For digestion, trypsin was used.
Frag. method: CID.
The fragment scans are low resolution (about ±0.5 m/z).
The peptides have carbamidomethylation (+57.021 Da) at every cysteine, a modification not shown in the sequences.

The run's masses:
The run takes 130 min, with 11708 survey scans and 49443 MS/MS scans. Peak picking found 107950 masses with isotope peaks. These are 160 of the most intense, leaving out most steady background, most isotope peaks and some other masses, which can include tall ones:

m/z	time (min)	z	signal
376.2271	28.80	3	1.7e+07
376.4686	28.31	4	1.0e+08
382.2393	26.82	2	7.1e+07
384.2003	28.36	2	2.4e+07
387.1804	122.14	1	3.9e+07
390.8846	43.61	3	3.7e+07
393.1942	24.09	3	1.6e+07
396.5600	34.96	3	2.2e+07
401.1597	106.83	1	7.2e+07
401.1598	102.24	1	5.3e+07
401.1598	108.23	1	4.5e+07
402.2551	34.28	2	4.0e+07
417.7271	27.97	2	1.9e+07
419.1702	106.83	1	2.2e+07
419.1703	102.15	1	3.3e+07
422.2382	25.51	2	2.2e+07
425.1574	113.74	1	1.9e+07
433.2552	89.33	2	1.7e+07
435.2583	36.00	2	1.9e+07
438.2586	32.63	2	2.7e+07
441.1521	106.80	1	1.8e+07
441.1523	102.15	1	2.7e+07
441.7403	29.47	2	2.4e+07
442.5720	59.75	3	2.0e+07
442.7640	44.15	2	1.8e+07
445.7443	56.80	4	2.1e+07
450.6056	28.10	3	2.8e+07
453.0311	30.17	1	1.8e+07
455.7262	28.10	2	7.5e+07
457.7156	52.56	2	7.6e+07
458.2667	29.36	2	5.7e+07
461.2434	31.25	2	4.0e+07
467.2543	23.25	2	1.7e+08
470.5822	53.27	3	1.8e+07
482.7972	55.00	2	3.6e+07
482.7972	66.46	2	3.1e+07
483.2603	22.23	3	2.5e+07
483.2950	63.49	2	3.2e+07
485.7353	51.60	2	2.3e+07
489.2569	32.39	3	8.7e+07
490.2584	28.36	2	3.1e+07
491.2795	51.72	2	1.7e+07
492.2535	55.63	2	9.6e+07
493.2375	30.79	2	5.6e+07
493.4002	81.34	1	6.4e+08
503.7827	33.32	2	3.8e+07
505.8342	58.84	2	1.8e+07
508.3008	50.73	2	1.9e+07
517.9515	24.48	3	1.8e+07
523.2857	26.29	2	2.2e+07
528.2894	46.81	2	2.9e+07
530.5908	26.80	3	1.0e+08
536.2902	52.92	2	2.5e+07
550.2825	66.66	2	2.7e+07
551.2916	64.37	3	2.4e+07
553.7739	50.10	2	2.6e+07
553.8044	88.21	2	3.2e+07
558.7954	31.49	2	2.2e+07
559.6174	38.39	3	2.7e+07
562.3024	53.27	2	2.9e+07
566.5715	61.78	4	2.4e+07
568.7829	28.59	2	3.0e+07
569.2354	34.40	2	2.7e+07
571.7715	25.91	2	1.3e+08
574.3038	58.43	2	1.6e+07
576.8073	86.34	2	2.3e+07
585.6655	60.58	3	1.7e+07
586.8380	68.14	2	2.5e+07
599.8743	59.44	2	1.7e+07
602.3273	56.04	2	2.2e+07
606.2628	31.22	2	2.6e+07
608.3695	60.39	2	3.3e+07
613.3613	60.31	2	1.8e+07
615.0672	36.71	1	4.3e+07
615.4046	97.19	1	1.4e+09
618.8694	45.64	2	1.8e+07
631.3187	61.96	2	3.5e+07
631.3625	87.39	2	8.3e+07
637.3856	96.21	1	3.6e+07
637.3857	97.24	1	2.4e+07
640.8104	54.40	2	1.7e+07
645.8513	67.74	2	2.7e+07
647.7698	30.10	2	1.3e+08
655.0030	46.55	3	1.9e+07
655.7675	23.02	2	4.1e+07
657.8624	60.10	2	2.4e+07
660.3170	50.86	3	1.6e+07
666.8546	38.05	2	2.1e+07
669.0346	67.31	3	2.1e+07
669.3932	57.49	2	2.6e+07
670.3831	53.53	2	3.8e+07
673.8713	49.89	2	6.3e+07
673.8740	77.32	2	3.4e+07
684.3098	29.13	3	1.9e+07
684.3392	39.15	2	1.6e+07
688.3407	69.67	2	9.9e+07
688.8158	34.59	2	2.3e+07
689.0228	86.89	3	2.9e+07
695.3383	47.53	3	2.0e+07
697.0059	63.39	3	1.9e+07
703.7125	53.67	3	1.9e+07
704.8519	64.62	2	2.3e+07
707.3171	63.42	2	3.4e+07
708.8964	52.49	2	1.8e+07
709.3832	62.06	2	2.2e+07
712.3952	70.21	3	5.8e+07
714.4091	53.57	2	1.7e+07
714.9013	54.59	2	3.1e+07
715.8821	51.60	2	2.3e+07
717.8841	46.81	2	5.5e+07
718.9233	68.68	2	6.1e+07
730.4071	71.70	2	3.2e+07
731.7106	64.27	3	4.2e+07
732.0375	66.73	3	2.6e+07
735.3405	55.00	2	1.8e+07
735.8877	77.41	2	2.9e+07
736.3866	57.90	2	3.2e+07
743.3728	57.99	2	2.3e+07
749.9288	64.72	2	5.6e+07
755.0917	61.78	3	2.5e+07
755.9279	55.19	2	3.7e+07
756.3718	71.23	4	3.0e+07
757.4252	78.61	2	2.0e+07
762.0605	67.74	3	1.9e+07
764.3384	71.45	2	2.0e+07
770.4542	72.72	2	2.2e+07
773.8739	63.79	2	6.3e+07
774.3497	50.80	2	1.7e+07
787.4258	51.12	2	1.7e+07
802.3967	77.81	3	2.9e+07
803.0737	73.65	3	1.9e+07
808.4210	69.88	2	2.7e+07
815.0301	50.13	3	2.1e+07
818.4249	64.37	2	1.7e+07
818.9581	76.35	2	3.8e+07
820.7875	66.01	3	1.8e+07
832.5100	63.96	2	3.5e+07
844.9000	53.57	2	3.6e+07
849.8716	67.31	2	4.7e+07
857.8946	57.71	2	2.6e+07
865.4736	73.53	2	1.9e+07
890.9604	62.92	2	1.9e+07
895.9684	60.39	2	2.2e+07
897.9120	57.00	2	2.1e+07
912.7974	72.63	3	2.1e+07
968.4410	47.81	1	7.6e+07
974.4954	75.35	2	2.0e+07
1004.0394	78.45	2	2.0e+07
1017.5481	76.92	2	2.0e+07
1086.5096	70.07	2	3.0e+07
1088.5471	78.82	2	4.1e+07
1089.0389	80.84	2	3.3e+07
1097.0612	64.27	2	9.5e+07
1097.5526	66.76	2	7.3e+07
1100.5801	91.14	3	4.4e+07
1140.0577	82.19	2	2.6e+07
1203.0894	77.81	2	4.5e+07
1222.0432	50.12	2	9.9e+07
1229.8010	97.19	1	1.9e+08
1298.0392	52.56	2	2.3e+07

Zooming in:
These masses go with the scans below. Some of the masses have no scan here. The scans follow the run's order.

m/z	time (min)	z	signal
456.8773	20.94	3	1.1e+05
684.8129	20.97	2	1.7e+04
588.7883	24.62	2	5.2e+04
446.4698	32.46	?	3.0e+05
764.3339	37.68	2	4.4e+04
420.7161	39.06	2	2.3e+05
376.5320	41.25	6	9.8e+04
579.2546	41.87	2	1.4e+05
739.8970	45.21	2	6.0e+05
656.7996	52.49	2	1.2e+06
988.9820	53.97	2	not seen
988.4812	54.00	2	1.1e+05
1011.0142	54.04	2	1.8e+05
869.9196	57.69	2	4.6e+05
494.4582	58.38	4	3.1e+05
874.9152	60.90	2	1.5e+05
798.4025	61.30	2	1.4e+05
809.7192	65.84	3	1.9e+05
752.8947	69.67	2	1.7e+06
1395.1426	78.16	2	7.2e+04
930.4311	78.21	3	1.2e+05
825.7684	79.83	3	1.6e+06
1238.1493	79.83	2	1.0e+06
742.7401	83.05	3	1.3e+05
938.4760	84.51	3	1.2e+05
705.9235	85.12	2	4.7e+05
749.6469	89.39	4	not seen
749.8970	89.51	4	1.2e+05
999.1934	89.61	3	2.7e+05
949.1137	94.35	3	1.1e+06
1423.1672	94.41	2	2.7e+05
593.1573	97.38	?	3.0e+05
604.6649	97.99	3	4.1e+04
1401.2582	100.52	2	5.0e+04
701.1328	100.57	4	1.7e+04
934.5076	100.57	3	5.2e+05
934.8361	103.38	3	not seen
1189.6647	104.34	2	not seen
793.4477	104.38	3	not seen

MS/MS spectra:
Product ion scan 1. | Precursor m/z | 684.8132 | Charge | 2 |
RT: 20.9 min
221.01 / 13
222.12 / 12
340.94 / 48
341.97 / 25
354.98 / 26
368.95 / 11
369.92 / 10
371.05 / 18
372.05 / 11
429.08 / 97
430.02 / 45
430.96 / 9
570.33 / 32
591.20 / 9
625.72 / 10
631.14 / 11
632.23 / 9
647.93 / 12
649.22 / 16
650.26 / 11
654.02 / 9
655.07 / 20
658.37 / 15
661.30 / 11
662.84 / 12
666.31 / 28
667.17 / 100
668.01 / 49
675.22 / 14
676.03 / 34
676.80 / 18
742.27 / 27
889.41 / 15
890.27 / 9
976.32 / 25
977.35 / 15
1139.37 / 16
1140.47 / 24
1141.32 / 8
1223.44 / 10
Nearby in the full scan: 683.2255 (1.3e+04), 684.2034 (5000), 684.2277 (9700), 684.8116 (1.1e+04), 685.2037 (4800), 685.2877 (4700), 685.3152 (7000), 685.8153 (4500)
Call: TQYSFSHNAGEK 90%
Peaks accounted for: 676.03 precursor-H2O++, 570.33 y_10++, 742.27 y_7+, 976.32 y_9+, 655.07 y_6+, 1139.37 y_10+, 977.35 y_9+ iso1, 889.41 y_8+, 890.27 y_8+ iso1

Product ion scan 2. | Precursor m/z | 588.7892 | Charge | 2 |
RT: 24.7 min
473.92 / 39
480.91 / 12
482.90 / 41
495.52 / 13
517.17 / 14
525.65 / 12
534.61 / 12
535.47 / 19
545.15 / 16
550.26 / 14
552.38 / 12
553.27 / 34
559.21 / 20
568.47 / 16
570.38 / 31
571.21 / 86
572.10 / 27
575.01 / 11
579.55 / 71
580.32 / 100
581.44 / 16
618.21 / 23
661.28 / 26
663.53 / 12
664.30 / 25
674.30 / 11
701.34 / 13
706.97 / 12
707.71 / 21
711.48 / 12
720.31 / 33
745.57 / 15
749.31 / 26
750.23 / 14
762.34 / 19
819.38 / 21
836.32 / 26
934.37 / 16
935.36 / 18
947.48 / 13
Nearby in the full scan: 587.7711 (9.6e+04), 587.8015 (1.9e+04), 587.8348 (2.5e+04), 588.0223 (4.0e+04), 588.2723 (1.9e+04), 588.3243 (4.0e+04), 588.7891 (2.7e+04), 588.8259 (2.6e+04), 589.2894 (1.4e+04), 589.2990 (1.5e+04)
Call: VLQSMDQEAR 70%
Peaks accounted for: 579.55 precursor-H2O++, 482.90 y_8++, 749.31 y_6+, 836.32 y_7+, 618.21 y_5+, 559.21 b_5+, 750.23 y_6+ iso1, 674.30 b_6+

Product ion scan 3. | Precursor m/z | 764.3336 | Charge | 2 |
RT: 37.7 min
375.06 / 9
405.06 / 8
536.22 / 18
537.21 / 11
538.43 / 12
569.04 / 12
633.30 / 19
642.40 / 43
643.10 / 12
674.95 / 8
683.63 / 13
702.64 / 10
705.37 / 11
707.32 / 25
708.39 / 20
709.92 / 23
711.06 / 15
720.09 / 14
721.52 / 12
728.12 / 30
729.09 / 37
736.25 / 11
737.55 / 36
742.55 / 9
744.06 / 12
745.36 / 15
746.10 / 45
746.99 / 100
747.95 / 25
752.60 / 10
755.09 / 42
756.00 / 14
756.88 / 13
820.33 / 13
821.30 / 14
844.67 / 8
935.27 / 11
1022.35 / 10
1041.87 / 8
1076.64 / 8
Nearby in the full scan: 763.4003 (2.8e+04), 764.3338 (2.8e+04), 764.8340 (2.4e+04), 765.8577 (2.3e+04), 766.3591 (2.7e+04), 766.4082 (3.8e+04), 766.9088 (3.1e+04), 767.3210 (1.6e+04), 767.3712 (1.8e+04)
Call: LMCTSDICTAAER 99%
Peaks accounted for: 642.40 y_11++, 755.09 precursor-H2O++, 707.32 y_6+, 821.30 b_7+, 820.33 y_7+, 935.27 y_8+, 1022.35 y_9+, 375.06 y_3+, 405.06 b_3+

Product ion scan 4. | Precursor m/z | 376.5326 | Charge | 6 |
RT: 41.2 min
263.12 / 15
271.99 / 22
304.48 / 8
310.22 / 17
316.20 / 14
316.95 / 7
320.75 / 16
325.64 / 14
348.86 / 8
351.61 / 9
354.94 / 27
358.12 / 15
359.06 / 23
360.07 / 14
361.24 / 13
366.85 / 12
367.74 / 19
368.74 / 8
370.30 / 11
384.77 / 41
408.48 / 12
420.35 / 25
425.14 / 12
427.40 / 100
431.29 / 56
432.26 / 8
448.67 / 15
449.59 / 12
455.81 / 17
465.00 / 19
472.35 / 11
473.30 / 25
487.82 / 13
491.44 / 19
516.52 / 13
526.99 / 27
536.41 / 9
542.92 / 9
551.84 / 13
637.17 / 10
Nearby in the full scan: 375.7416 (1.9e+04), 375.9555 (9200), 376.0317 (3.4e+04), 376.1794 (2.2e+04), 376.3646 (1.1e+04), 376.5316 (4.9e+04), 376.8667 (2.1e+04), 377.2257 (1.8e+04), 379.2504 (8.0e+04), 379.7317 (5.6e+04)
Call: HKEHLSELGAVAAAAFAHHEK isolated at M+1 99%
Peaks accounted for: 427.40 y_13+++, 431.29 b_7++, 384.77 y_11+++ or y_6++, 526.99 y_10++, 487.82 b_8++, 551.84 b_10++, 366.85 b_6++, 637.17 b_12++

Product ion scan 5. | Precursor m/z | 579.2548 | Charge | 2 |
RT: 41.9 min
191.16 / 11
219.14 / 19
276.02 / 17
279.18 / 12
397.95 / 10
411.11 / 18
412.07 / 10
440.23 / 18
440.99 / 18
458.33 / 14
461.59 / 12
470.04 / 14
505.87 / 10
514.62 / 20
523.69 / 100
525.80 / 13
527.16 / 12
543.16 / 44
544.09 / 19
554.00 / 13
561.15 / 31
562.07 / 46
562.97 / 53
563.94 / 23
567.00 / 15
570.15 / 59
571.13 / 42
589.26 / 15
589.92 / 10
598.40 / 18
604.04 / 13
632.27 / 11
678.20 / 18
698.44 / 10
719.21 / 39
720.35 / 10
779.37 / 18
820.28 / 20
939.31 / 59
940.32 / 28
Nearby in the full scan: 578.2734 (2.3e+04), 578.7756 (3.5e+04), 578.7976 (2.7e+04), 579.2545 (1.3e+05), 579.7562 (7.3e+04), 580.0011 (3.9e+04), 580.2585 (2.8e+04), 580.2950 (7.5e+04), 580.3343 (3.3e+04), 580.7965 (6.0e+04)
Call: FAGYDNWER 98%
Peaks accounted for: 939.31 y_7+, 570.15 precursor-H2O++, 719.21 y_5+, 940.32 y_7+ iso1, 219.14 b_2+, 276.02 b_3+, 470.04 y_7++, 554.00 b_5+, 604.04 y_4+, 191.16 a_2+, 505.87 y_8++, 720.35 y_5+ iso1

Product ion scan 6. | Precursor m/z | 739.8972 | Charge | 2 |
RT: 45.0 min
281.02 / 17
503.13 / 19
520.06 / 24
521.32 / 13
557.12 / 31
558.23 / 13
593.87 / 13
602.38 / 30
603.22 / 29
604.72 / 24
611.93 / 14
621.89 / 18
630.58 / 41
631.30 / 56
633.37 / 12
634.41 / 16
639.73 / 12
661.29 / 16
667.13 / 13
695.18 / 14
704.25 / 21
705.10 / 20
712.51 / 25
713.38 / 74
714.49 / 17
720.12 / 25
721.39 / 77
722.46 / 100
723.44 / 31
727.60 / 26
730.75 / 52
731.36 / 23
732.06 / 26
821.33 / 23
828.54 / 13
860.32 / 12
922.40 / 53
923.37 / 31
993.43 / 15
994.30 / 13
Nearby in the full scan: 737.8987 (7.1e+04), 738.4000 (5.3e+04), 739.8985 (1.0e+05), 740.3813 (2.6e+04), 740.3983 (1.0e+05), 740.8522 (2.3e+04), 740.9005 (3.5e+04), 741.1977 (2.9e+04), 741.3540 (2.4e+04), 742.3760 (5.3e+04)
Call: FAGPLATTSLSTNAK 98%
Peaks accounted for: 631.30 y_13++, 922.40 y_9+, 730.75 precursor-H2O++, 557.12 b_6+, 923.37 y_9+ iso1, 602.38 y_12++, 720.12 y_7+, 520.06 y_5+, 821.33 y_8+, 503.13 y_5-NH3+, 993.43 y_10+, 558.23 b_6+ iso1, 633.37 y_6+

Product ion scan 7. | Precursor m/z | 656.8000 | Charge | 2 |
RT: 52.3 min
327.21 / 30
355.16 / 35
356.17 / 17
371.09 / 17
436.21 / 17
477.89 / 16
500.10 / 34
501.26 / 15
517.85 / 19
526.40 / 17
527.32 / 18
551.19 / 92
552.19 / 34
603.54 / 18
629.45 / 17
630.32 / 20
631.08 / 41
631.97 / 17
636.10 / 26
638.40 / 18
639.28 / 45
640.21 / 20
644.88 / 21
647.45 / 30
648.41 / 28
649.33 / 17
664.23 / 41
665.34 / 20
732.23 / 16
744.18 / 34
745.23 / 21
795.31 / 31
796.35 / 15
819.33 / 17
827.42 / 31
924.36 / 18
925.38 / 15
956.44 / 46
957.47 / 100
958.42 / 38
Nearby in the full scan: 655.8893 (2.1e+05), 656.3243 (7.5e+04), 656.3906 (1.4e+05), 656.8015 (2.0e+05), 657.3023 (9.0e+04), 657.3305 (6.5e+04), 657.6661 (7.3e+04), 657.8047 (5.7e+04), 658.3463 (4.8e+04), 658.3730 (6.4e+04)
Call: EMQEMIDFAAK 99%
Peaks accounted for: 551.19 y_5+, 631.08 b_5-H2O+, 664.23 y_6+, 552.19 y_5+ iso1, 500.10 b_4-H2O+, 744.18 b_6-H2O+, 795.31 y_7+, 647.45 precursor-H2O++, 665.34 y_6+ iso1, 517.85 b_4+ or y_9-H2O++, 924.36 y_8+, 631.97 b_5-H2O+ iso1, 371.09 b_3-H2O+, 436.21 y_4+, 501.26 b_4-H2O+ iso1, 796.35 y_7+ iso1

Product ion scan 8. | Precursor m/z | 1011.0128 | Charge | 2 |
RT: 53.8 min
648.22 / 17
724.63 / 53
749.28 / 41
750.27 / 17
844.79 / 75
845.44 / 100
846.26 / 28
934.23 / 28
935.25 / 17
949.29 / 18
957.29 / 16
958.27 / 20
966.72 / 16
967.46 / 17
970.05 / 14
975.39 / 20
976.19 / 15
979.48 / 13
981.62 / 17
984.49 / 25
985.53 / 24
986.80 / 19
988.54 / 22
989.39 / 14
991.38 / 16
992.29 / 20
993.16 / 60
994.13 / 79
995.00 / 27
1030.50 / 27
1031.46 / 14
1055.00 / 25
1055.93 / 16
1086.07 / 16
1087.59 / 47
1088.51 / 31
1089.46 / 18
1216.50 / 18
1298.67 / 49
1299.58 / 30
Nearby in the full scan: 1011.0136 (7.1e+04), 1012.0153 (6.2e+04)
Call: VVDAQEYEGPLATTSSVVR 90%
Peaks accounted for: 1087.59 y_11+, 749.28 y_7+, 1088.51 y_11+ iso1, 934.23 b_8+, 1030.50 y_10+, 1216.50 y_12+, 648.22 y_6+, 935.25 b_8+ iso1, 750.27 y_7+ iso1, 991.38 b_9+, 1031.46 y_10+ iso1

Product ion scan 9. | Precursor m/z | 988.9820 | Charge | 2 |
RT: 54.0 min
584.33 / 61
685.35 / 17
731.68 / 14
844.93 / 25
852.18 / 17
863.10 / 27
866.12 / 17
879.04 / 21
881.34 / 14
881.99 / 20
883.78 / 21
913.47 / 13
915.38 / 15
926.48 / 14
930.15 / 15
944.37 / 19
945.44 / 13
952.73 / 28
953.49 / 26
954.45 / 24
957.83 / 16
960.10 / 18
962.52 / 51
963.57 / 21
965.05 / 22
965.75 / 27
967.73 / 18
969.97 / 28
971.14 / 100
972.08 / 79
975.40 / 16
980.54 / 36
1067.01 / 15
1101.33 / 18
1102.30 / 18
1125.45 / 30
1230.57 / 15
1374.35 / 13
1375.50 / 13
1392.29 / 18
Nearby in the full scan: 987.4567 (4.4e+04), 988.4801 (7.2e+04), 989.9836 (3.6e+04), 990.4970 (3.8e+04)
Call: LMATISEEGDDETPLQVK isolated at M+1 90%
Peaks accounted for: 584.33 y_5+, 1392.29 b_13+, 1101.33 y_10+, 685.35 y_6+, 1230.57 y_11+, 1375.50 b_13-H2O+ iso1, 1374.35 b_13-H2O+

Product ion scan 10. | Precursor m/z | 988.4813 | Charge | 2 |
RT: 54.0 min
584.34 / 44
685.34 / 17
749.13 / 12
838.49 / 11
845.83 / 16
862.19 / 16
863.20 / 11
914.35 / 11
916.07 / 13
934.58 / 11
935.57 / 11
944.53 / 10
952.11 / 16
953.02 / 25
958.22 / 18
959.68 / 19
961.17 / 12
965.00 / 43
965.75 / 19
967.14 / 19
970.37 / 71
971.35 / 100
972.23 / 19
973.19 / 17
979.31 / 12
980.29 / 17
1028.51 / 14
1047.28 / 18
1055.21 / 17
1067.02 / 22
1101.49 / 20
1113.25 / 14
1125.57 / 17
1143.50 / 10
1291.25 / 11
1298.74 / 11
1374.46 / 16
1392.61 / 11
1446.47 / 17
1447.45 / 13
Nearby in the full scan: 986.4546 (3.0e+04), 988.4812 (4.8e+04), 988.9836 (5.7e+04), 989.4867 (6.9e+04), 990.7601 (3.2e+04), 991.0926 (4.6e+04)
Call: LMATISEEGDDETPLQVK 90%
Peaks accounted for: 584.34 y_5+, 1101.49 y_10+, 1047.28 b_10+, 1446.47 y_13+, 685.34 y_6+, 1374.46 b_13-H2O+, 1447.45 y_13+ iso1, 979.31 precursor-H2O++, 1392.61 b_13+, 914.35 b_9-H2O+

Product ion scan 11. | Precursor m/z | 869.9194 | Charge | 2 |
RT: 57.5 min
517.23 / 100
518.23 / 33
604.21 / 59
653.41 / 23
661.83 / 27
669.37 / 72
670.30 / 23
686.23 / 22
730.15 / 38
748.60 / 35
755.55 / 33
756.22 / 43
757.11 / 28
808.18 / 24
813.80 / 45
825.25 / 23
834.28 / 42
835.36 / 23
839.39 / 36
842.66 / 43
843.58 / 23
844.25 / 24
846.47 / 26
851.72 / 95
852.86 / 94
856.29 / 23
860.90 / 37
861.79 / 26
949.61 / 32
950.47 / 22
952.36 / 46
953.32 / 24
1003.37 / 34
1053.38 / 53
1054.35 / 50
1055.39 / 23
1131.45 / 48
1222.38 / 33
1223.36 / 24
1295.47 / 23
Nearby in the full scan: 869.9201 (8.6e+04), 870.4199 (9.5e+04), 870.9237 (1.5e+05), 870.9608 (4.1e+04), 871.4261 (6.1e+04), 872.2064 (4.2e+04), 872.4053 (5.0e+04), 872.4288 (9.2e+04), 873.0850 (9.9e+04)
Call: GESIGEITSGGFSPCLK 90%
Peaks accounted for: 517.23 y_4+, 604.21 y_5+, 1053.38 y_10+, 952.36 y_9+, 860.90 precursor-H2O++, 518.23 y_4+ iso1, 1222.38 b_13+, 953.32 y_9+ iso1, 1223.36 b_13+ iso1, 808.18 y_7+, 856.29 b_9-H2O+, 1295.47 y_12+, 686.23 b_7+

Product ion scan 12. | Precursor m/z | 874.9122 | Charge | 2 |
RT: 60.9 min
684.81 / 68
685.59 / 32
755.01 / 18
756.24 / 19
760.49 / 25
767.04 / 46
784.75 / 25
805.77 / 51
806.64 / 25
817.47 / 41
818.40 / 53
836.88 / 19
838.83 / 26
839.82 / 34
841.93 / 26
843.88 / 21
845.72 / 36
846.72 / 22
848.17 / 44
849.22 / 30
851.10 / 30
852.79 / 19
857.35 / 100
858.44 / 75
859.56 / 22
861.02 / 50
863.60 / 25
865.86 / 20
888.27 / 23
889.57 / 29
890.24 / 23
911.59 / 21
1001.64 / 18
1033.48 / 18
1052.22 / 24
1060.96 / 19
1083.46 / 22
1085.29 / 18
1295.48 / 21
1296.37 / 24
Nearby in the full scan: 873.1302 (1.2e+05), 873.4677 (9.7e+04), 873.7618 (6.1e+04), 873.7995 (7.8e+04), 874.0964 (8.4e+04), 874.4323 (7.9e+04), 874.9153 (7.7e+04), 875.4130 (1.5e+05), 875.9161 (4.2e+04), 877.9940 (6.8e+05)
Call: GGPELDEYAEAEELVK 60% / GRGRGGTQSSGGGSGGGSGGR 10%
The evidence is split between these peptides.
Fragments explained for the first candidate: 861.02 b_8+, 817.47 y_7+, 888.27 y_8+, 1295.48 y_11+, 865.86 precursor-H2O++

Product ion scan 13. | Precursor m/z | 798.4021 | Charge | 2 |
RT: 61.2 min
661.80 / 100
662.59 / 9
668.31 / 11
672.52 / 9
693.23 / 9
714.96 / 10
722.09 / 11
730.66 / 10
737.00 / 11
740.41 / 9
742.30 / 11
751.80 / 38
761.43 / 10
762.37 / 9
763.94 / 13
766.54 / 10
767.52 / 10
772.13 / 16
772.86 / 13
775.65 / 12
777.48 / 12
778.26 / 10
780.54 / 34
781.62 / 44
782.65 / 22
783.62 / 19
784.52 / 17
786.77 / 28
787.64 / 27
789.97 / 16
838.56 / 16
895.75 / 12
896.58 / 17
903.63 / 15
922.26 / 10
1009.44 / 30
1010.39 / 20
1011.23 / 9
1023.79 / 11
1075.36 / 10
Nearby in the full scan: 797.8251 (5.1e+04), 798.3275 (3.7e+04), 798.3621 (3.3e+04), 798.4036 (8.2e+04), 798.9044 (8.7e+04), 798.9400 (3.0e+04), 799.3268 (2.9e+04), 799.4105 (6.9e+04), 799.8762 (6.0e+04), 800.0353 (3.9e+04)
Call: LFVGGISWETTEEK 65%
Peaks accounted for: 1009.44 y_8+, 1010.39 y_8+ iso1, 922.26 y_7+

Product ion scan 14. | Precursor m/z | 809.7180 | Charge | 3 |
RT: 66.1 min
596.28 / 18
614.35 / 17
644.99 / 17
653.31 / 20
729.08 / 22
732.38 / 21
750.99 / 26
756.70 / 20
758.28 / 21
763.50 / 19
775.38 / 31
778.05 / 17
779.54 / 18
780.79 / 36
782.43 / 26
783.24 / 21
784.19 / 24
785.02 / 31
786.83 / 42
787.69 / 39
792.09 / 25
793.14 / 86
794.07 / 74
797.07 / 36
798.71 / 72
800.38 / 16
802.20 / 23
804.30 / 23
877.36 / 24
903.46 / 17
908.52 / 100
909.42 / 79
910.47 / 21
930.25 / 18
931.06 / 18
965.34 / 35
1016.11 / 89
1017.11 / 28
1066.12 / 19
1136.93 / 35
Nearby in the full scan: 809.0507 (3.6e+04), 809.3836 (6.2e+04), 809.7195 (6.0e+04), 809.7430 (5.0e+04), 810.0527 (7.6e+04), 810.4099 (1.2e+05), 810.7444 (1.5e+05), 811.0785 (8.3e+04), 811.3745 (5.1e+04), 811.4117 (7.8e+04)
Call: unknown

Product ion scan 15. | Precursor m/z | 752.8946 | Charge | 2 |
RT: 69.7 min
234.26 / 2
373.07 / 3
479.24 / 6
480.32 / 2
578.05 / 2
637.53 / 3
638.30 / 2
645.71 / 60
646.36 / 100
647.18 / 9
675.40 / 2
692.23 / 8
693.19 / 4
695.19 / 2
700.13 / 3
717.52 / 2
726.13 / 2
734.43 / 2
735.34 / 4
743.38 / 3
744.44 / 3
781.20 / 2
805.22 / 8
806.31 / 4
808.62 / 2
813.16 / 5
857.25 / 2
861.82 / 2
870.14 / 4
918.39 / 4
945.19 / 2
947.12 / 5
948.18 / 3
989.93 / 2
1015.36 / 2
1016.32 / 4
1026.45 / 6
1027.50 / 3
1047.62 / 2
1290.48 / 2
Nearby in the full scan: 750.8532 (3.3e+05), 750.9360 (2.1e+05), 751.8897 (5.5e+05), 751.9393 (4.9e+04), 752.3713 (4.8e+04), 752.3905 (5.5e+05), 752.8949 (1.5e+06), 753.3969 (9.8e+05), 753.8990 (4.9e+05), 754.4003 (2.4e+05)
Call: DVPFQLINVNMSK 99%
Peaks accounted for: 645.71 y_11++, 692.23 y_6+, 805.22 y_7+, 479.24 y_4+, 1026.45 b_9+, 813.16 b_7+, 806.31 y_7+ iso1, 918.39 y_8+, 693.19 y_6+ iso1, 1027.50 b_9+ iso1, 700.13 b_6+, 695.19 y_12++, 480.32 y_4+ iso1, 1290.48 y_11+

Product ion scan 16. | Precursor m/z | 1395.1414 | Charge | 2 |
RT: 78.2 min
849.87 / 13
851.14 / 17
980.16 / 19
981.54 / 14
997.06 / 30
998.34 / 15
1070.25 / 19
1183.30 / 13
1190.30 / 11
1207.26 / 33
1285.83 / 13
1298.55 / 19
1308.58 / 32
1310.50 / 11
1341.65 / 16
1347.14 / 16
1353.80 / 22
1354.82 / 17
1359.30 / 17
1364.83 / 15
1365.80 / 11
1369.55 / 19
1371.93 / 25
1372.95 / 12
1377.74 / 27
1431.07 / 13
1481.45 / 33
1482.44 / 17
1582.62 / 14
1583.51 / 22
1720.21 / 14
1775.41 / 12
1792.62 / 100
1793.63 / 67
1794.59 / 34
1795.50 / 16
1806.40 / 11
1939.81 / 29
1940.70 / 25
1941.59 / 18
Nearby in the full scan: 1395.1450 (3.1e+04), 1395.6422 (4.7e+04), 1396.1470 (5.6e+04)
Call: FEGQCEVFPITSPNISSDWDGIYK 90%
Peaks accounted for: 1792.62 y_16+, 1793.63 y_16+ iso1, 1207.26 b_10+, 1481.45 y_13+, 1308.58 b_11+, 997.06 b_8+, 1939.81 y_17+, 1940.70 y_17+ iso1, 980.16 b_8-NH3+, 1070.25 y_9+, 1482.44 y_13+ iso1, 1582.62 y_14+, 1183.30 y_10+, 1190.30 b_10-NH3+, 1806.40 b_16+

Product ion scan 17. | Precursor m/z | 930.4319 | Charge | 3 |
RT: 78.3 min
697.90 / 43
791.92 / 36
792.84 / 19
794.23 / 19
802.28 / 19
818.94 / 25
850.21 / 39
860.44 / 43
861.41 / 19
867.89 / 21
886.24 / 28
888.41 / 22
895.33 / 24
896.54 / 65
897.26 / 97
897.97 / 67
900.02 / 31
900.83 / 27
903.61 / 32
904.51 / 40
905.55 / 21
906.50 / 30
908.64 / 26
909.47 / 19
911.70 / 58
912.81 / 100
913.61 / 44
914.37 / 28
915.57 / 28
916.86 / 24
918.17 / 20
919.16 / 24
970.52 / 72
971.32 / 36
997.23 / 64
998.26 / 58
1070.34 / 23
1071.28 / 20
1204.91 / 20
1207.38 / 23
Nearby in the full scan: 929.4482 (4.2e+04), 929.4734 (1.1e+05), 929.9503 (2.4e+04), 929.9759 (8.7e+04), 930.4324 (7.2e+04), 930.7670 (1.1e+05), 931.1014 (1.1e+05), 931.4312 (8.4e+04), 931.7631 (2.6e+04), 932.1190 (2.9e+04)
Same neutral mass as scan 16, at another charge and at about the same time. Recurring here: that scan's b_8+, b_10+ and y_9+.
Call: FEGQCEVFPITSPNISSDWDGIYK 90%
Peaks accounted for: 897.26 y_16++, 970.52 y_17++, 997.23 b_8+, 860.44 b_15++, 697.90 y_12++, 850.21 b_7+, 791.92 y_14++, 1070.34 y_9+, 1207.38 b_10+, 1071.28 y_9+ iso1

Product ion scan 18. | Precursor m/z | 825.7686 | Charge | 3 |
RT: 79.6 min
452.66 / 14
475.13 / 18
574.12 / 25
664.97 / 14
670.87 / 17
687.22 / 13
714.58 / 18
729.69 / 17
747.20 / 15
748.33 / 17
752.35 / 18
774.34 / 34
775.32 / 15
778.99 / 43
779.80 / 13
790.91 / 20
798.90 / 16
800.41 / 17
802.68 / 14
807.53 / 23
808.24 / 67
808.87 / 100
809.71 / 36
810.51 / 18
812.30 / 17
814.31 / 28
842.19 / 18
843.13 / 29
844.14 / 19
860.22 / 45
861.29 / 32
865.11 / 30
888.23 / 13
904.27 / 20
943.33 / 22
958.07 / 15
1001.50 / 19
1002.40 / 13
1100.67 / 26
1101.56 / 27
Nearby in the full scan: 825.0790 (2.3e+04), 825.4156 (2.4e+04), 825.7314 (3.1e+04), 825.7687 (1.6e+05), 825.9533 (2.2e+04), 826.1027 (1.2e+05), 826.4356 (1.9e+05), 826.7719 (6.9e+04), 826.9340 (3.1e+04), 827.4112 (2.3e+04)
Call: YNSPVWISTSPIQDISLVQATR 90%
Peaks accounted for: 808.87 y_15++, 860.22 b_7+, 774.34 y_7+, 865.11 y_16++, 1100.67 b_20++, 574.12 y_5+, 475.13 y_4+, 842.19 b_7-H2O+ or b_15-H2O++, 714.58 y_13++, 670.87 y_12++, 747.20 b_6+, 775.32 y_7+ iso1, 958.07 y_17++, 687.22 y_6+

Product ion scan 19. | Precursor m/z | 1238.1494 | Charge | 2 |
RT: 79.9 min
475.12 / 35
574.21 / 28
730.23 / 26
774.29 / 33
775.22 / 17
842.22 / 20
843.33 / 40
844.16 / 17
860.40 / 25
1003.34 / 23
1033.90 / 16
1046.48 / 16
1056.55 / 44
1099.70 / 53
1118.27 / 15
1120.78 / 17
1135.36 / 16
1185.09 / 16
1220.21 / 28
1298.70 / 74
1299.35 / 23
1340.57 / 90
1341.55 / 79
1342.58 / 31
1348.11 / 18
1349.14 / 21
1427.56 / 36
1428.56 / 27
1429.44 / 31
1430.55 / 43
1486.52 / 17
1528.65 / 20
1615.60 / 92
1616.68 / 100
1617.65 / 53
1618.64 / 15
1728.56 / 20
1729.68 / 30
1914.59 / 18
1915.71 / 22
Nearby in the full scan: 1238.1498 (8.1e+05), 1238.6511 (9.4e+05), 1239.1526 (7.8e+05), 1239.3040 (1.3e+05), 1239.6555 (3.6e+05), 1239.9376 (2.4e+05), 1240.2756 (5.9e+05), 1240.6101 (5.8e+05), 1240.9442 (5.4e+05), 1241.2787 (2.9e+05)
Same neutral mass as scan 18, in a different charge state and at about the same time. Shared peaks include that scan's b_7+, y_4+, y_5+ and y_7+.
Call: YNSPVWISTSPIQDISLVQATR 99%
Peaks accounted for: 1616.68 y_15+ iso1, 1615.60 y_15+, 1340.57 y_12+, 1341.55 y_12+ iso1, 1099.70 y_20++, 1056.55 y_19++, 843.33 b_7-NH3+, 1427.56 y_13+, 475.12 y_4+, 774.29 y_7+, 574.21 y_5+, 1428.56 y_13+ iso1, 730.23 b_6-NH3+, 860.40 b_7+, 1528.65 y_14+, 842.22 b_7-H2O+, 844.16 b_7-NH3+ iso1, 775.22 y_7+ iso1, 1135.36 b_10+, 1118.27 b_10-NH3+

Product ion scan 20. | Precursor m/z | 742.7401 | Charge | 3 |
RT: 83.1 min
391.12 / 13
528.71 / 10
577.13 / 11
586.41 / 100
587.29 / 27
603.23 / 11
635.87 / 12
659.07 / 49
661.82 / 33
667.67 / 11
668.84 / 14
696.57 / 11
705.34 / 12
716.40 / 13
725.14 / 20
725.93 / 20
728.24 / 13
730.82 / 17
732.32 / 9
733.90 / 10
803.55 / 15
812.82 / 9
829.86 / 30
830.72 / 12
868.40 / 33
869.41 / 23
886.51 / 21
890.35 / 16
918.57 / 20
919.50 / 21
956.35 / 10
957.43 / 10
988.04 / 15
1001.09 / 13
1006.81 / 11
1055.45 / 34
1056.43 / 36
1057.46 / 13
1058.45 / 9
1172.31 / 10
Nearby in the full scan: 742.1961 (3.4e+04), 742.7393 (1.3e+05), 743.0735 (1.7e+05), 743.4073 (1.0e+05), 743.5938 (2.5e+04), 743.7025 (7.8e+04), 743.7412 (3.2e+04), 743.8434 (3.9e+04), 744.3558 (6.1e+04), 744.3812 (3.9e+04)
Call: TLYSALHGLVPALESAIVDQ[Deamidated]K 75%
Peaks accounted for: 586.41 y_11++, 1055.45 b_10+, 918.57 b_18++, 890.35 y_8+, 803.55 b_16-H2O++, 668.84 b_13++, 391.12 y_3+, 635.87 y_12++, 603.23 y_5+, 577.13 b_11++ or y_11-H2O++, 1006.81 y_19++, 956.35 b_9+, 733.90 b_14++, 528.71 b_10++ or y_10-H2O++, 812.82 b_16++

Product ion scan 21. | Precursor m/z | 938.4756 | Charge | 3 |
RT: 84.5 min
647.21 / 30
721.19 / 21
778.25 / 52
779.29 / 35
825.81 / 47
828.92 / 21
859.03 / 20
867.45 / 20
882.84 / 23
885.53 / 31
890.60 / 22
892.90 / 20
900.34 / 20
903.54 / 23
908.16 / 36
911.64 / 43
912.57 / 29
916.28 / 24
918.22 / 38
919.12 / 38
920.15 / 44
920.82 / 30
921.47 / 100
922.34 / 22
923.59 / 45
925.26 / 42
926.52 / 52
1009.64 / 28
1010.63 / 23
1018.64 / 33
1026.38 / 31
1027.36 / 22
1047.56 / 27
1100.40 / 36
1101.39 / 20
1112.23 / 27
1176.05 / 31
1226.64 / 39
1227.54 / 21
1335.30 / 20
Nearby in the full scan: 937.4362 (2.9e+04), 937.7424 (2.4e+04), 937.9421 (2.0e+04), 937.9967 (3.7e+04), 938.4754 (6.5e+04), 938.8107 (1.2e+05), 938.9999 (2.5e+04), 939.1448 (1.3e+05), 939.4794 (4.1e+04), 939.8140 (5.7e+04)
Call: KLGDSDLLISEITLGTMTFGEQTSEK 60%
Peaks accounted for: 778.25 y_7+, 925.26 y_8+, 1018.64 b_19++, 1026.38 y_9+, 1176.05 b_22++, 1009.64 b_19-H2O++, 1027.36 y_9+ iso1, 721.19 y_6+, 828.92 b_16++

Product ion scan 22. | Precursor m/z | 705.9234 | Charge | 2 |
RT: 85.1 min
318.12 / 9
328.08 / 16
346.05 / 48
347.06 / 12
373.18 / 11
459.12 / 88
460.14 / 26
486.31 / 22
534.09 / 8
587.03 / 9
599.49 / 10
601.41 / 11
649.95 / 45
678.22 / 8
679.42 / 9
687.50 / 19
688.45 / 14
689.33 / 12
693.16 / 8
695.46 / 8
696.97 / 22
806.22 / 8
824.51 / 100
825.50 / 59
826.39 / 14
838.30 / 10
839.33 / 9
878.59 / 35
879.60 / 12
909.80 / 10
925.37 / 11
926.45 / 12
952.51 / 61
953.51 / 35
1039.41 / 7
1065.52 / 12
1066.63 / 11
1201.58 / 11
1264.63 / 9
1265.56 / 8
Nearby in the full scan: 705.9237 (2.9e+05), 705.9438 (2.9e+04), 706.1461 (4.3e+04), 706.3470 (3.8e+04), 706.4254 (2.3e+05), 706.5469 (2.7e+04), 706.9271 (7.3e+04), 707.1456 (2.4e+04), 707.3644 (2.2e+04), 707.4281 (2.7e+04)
Call: [Acetyl]-ATMLQPQIILLK 99%
Peaks accounted for: 824.51 y_7+, 459.12 b_4+, 952.51 y_8+, 825.50 y_7+ iso1, 346.05 b_3+, 953.51 y_8+ iso1, 460.14 b_4+ iso1, 486.31 y_4+, 696.97 precursor-H2O++, 328.08 b_3-H2O+, 1065.52 y_9+, 925.37 b_8+, 373.18 y_3+, 599.49 y_5+, 318.12 a_3+, 1264.63 b_11+, 1265.56 b_11+ iso1

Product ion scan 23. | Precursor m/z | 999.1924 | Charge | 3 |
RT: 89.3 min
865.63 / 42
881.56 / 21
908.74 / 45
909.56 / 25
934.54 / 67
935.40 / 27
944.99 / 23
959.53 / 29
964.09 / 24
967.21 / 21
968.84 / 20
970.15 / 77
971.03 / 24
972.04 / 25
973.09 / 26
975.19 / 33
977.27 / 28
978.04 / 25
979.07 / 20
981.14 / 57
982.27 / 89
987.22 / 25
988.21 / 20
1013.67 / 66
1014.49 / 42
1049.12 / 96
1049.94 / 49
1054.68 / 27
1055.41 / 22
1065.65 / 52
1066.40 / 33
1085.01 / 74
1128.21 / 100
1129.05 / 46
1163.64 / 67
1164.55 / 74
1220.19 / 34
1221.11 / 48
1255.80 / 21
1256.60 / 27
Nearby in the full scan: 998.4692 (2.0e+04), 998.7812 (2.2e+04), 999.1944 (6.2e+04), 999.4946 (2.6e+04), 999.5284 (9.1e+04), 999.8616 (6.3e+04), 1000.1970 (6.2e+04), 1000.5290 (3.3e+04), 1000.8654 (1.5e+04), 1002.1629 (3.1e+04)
Call: LALSTAIASAASAGSSIVVEEFGDKFTQPK 60%
Peaks accounted for: 1128.21 b_13+ or y_22++, 1049.12 y_20++, 970.15 b_11+ or y_18++, 1163.64 y_23++, 934.54 y_17++, 1013.67 y_19++, 1220.19 y_24++, 1255.80 y_25++

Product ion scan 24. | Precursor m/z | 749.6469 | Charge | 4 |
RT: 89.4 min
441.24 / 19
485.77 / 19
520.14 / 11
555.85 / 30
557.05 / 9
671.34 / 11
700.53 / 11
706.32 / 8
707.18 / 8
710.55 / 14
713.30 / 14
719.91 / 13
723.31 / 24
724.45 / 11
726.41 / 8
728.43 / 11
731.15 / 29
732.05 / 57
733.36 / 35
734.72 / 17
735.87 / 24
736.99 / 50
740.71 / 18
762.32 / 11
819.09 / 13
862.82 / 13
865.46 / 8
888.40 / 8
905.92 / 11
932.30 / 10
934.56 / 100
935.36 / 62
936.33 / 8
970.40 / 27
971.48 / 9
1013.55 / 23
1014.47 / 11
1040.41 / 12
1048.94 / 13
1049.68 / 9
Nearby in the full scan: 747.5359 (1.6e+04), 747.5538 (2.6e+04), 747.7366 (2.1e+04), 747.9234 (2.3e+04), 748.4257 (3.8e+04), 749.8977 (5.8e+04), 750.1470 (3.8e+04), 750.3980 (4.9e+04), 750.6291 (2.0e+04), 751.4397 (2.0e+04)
Call: LALSTAIASAASAGSSIVVEEFGDKFTQPK 90%
Peaks accounted for: 934.56 y_17++, 736.99 b_17++, 970.40 b_11+ or y_18++, 1013.55 y_19++, 862.82 y_15++, 1048.94 y_20++, 819.09 y_14++, 905.92 y_16++

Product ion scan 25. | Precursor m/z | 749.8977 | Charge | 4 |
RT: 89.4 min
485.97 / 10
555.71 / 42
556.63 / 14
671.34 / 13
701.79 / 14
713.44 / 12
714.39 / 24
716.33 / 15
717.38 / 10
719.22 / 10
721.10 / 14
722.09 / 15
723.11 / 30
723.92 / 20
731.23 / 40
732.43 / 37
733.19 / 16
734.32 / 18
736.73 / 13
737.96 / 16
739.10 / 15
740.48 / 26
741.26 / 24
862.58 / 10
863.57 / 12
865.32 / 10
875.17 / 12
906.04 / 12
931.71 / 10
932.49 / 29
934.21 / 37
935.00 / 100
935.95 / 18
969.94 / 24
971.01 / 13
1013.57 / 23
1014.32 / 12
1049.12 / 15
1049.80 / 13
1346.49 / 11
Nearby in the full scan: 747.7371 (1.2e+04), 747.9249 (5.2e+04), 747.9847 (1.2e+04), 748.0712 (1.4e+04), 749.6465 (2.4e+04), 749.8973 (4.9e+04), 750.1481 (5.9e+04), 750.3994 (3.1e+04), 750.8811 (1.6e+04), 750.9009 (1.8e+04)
Call: LALSTAIASAASAGSSIVVEEFGDKFTQPK isolated at M+1 90%
Peaks accounted for: 934.21 y_17++, 969.94 y_18++, 1013.57 y_19++, 1049.12 y_20++, 671.34 b_16-H2O++, 906.04 y_16++, 863.57 y_7+, 862.58 y_15++

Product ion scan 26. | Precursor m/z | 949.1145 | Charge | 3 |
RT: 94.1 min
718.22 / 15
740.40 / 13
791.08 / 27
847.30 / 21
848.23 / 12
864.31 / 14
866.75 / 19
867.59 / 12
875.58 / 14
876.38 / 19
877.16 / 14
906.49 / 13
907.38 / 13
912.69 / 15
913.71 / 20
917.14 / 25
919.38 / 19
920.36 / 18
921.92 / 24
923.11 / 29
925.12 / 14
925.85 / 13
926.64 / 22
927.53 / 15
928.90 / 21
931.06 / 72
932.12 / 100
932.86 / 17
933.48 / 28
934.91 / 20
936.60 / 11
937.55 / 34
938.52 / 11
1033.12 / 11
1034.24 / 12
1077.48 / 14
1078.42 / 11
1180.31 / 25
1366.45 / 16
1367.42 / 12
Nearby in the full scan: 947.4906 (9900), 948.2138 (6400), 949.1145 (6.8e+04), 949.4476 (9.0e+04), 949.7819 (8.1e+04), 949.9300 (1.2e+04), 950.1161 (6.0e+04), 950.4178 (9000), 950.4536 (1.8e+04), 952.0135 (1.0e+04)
Call: MADDDGLEWFSVITSTQPSFTELAGK 60%
Peaks accounted for: 791.08 b_14++, 1180.31 b_10+, 847.30 b_8+, 1366.45 b_12+ or y_13+, 718.22 b_7+, 1077.48 y_10+, 740.40 y_14++ or b_13++, 848.23 b_8+ iso1, 1033.12 b_9+, 1078.42 y_10+ iso1

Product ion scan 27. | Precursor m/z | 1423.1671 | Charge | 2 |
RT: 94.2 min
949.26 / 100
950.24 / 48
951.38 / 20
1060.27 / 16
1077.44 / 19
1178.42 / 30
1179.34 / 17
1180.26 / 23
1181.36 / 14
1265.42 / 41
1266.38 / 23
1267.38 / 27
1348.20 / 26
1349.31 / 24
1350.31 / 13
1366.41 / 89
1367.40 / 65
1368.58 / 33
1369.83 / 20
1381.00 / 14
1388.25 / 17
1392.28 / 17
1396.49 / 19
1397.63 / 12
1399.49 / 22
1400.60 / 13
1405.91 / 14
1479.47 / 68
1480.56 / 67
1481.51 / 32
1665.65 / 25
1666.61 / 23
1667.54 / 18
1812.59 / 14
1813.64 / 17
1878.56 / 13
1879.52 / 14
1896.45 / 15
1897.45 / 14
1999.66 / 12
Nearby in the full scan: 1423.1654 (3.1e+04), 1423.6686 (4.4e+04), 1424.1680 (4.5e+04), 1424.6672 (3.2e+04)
Call: MADDDGLEWFSVITSTQPSFTELAGK 90%
Peaks accounted for: 949.26 y_9+, 1366.41 b_12+ or y_13+, 1479.47 b_13+ or y_14+, 950.24 y_9+ iso1, 1265.42 y_12+, 1178.42 y_11+, 1267.38 b_11+, 1665.65 y_16+, 1266.38 y_12+ iso1, 1666.61 y_16+ iso1, 1180.26 b_10+, 1077.44 y_10+, 1179.34 y_11+ iso1, 1060.27 y_10-NH3+, 1879.52 b_17-H2O+ iso1, 1181.36 b_10+ iso1, 1878.56 b_17-H2O+

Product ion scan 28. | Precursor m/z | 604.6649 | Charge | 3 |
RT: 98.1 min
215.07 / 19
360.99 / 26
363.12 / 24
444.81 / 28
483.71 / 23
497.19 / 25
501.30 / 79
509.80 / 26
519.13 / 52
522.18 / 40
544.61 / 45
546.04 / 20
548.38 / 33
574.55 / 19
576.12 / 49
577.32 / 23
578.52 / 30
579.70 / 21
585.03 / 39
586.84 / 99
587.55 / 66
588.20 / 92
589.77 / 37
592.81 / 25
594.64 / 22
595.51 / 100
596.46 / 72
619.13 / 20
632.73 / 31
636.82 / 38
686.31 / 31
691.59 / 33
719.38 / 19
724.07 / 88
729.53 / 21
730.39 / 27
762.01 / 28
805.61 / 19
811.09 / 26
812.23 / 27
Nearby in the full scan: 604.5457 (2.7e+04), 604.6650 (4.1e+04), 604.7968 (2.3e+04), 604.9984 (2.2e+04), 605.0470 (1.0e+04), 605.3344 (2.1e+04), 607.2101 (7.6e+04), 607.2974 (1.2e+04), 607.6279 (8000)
Call: TIGGLIVAYLDSSFLDK 90%
Peaks accounted for: 501.30 b_10++, 544.61 y_9++, 522.18 y_4+, 636.82 b_13-H2O++, 686.31 y_12++, 762.01 y_14-H2O++, 444.81 b_9++, 363.12 b_8++, 215.07 b_2+, 719.38 b_14++

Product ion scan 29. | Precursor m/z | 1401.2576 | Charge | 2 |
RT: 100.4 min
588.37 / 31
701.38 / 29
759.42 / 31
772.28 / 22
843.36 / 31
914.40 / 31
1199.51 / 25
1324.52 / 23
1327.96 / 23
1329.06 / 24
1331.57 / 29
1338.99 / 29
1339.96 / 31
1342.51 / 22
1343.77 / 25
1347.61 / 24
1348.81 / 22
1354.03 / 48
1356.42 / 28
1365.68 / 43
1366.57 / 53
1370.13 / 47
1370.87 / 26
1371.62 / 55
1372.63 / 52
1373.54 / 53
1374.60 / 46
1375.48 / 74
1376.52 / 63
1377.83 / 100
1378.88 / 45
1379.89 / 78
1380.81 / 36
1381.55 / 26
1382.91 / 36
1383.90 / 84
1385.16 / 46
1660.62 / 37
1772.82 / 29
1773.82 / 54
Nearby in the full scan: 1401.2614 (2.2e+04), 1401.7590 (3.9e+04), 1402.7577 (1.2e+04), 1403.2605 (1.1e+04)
Call: YGIAVGNTPGVLTETTAELAAALSLAAAR 90%
Peaks accounted for: 588.37 y_6+, 843.36 y_9+, 914.40 y_10+, 759.42 b_8-NH3+, 701.38 y_7+, 1772.82 y_18+, 1199.51 y_25++, 772.28 y_8+

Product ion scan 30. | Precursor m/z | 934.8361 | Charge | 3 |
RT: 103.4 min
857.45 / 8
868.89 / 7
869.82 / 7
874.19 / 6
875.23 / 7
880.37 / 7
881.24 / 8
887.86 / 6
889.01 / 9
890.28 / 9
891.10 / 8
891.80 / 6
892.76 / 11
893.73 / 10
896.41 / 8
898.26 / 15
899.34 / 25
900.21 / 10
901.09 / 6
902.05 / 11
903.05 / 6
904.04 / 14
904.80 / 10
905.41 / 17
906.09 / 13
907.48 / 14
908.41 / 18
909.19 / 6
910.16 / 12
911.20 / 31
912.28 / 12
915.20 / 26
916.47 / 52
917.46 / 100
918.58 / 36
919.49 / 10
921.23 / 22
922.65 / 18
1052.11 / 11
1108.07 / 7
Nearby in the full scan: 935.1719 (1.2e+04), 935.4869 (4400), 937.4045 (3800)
Call: no reliable match

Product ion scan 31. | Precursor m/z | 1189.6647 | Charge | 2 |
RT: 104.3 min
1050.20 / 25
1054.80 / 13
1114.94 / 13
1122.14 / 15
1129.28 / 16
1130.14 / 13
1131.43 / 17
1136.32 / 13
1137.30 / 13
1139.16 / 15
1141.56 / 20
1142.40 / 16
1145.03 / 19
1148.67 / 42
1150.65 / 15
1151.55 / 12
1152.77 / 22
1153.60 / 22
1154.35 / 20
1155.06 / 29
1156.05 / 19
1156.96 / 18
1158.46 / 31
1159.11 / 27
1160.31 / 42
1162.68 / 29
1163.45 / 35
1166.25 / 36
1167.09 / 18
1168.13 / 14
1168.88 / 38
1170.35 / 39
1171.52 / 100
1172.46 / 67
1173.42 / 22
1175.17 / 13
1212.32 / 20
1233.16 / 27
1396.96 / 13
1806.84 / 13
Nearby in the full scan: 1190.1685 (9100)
Call: DADSIAPAIQGADVLIILTSAVPK 60%
Peaks accounted for: 1396.96 y_14+, 1054.80 y_10+

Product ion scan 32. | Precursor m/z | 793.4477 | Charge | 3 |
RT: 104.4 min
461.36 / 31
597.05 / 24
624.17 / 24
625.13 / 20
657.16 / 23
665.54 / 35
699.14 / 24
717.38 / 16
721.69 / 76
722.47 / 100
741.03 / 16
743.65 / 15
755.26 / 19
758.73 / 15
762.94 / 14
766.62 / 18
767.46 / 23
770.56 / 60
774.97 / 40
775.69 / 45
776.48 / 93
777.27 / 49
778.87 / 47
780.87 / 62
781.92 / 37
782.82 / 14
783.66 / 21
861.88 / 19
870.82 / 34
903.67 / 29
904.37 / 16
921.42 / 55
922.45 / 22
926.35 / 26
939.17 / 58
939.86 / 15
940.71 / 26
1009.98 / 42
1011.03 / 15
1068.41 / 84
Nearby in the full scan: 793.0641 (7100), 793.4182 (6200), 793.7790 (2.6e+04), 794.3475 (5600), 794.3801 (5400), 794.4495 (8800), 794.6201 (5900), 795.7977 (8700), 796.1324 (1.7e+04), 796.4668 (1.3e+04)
Call: DADSIAPAIQGADVLIILTSAVPK 60%
Peaks accounted for: 1068.41 b_22++, 939.17 y_19++, 903.67 y_18++, 699.14 y_14++, 939.86 b_19++, 762.94 y_15++

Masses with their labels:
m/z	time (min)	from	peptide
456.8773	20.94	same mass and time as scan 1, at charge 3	TQYSFSHNAGEK
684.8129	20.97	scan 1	TQYSFSHNAGEK
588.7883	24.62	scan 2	VLQSMDQEAR (uncertain)
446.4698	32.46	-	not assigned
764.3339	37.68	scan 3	LMCTSDICTAAER
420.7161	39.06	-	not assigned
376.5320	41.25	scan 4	HKEHLSELGAVAAAAFAHHEK isolated at M+1
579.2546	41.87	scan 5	FAGYDNWER
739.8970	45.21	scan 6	FAGPLATTSLSTNAK
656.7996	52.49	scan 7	EMQEMIDFAAK
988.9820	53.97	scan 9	LMATISEEGDDETPLQVK isolated at M+1
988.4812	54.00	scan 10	LMATISEEGDDETPLQVK
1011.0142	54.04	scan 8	VVDAQEYEGPLATTSSVVR
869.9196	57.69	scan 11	GESIGEITSGGFSPCLK
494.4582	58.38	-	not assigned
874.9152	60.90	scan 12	GGPELDEYAEAEELVK (uncertain)
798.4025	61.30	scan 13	LFVGGISWETTEEK (uncertain)
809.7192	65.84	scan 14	not assigned
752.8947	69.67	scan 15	DVPFQLINVNMSK
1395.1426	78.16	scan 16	FEGQCEVFPITSPNISSDWDGIYK
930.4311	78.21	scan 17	FEGQCEVFPITSPNISSDWDGIYK
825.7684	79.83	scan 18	YNSPVWISTSPIQDISLVQATR
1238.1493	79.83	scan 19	YNSPVWISTSPIQDISLVQATR
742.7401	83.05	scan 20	TLYSALHGLVPALESAIVDQ[Deamidated]K (uncertain)
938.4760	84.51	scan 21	KLGDSDLLISEITLGTMTFGEQTSEK (uncertain)
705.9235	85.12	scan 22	[Acetyl]-ATMLQPQIILLK
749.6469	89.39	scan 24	LALSTAIASAASAGSSIVVEEFGDKFTQPK
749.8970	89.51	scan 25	LALSTAIASAASAGSSIVVEEFGDKFTQPK isolated at M+1
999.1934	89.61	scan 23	LALSTAIASAASAGSSIVVEEFGDKFTQPK (uncertain)
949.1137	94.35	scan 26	MADDDGLEWFSVITSTQPSFTELAGK (uncertain)
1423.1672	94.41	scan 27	MADDDGLEWFSVITSTQPSFTELAGK
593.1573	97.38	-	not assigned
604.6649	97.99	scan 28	TIGGLIVAYLDSSFLDK
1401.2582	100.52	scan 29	YGIAVGNTPGVLTETTAELAAALSLAAAR
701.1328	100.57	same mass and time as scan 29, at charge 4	YGIAVGNTPGVLTETTAELAAALSLAAAR
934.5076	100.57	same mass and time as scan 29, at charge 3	YGIAVGNTPGVLTETTAELAAALSLAAAR
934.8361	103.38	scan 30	not assigned
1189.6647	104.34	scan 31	DADSIAPAIQGADVLIILTSAVPK (uncertain)
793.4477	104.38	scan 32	DADSIAPAIQGADVLIILTSAVPK (uncertain)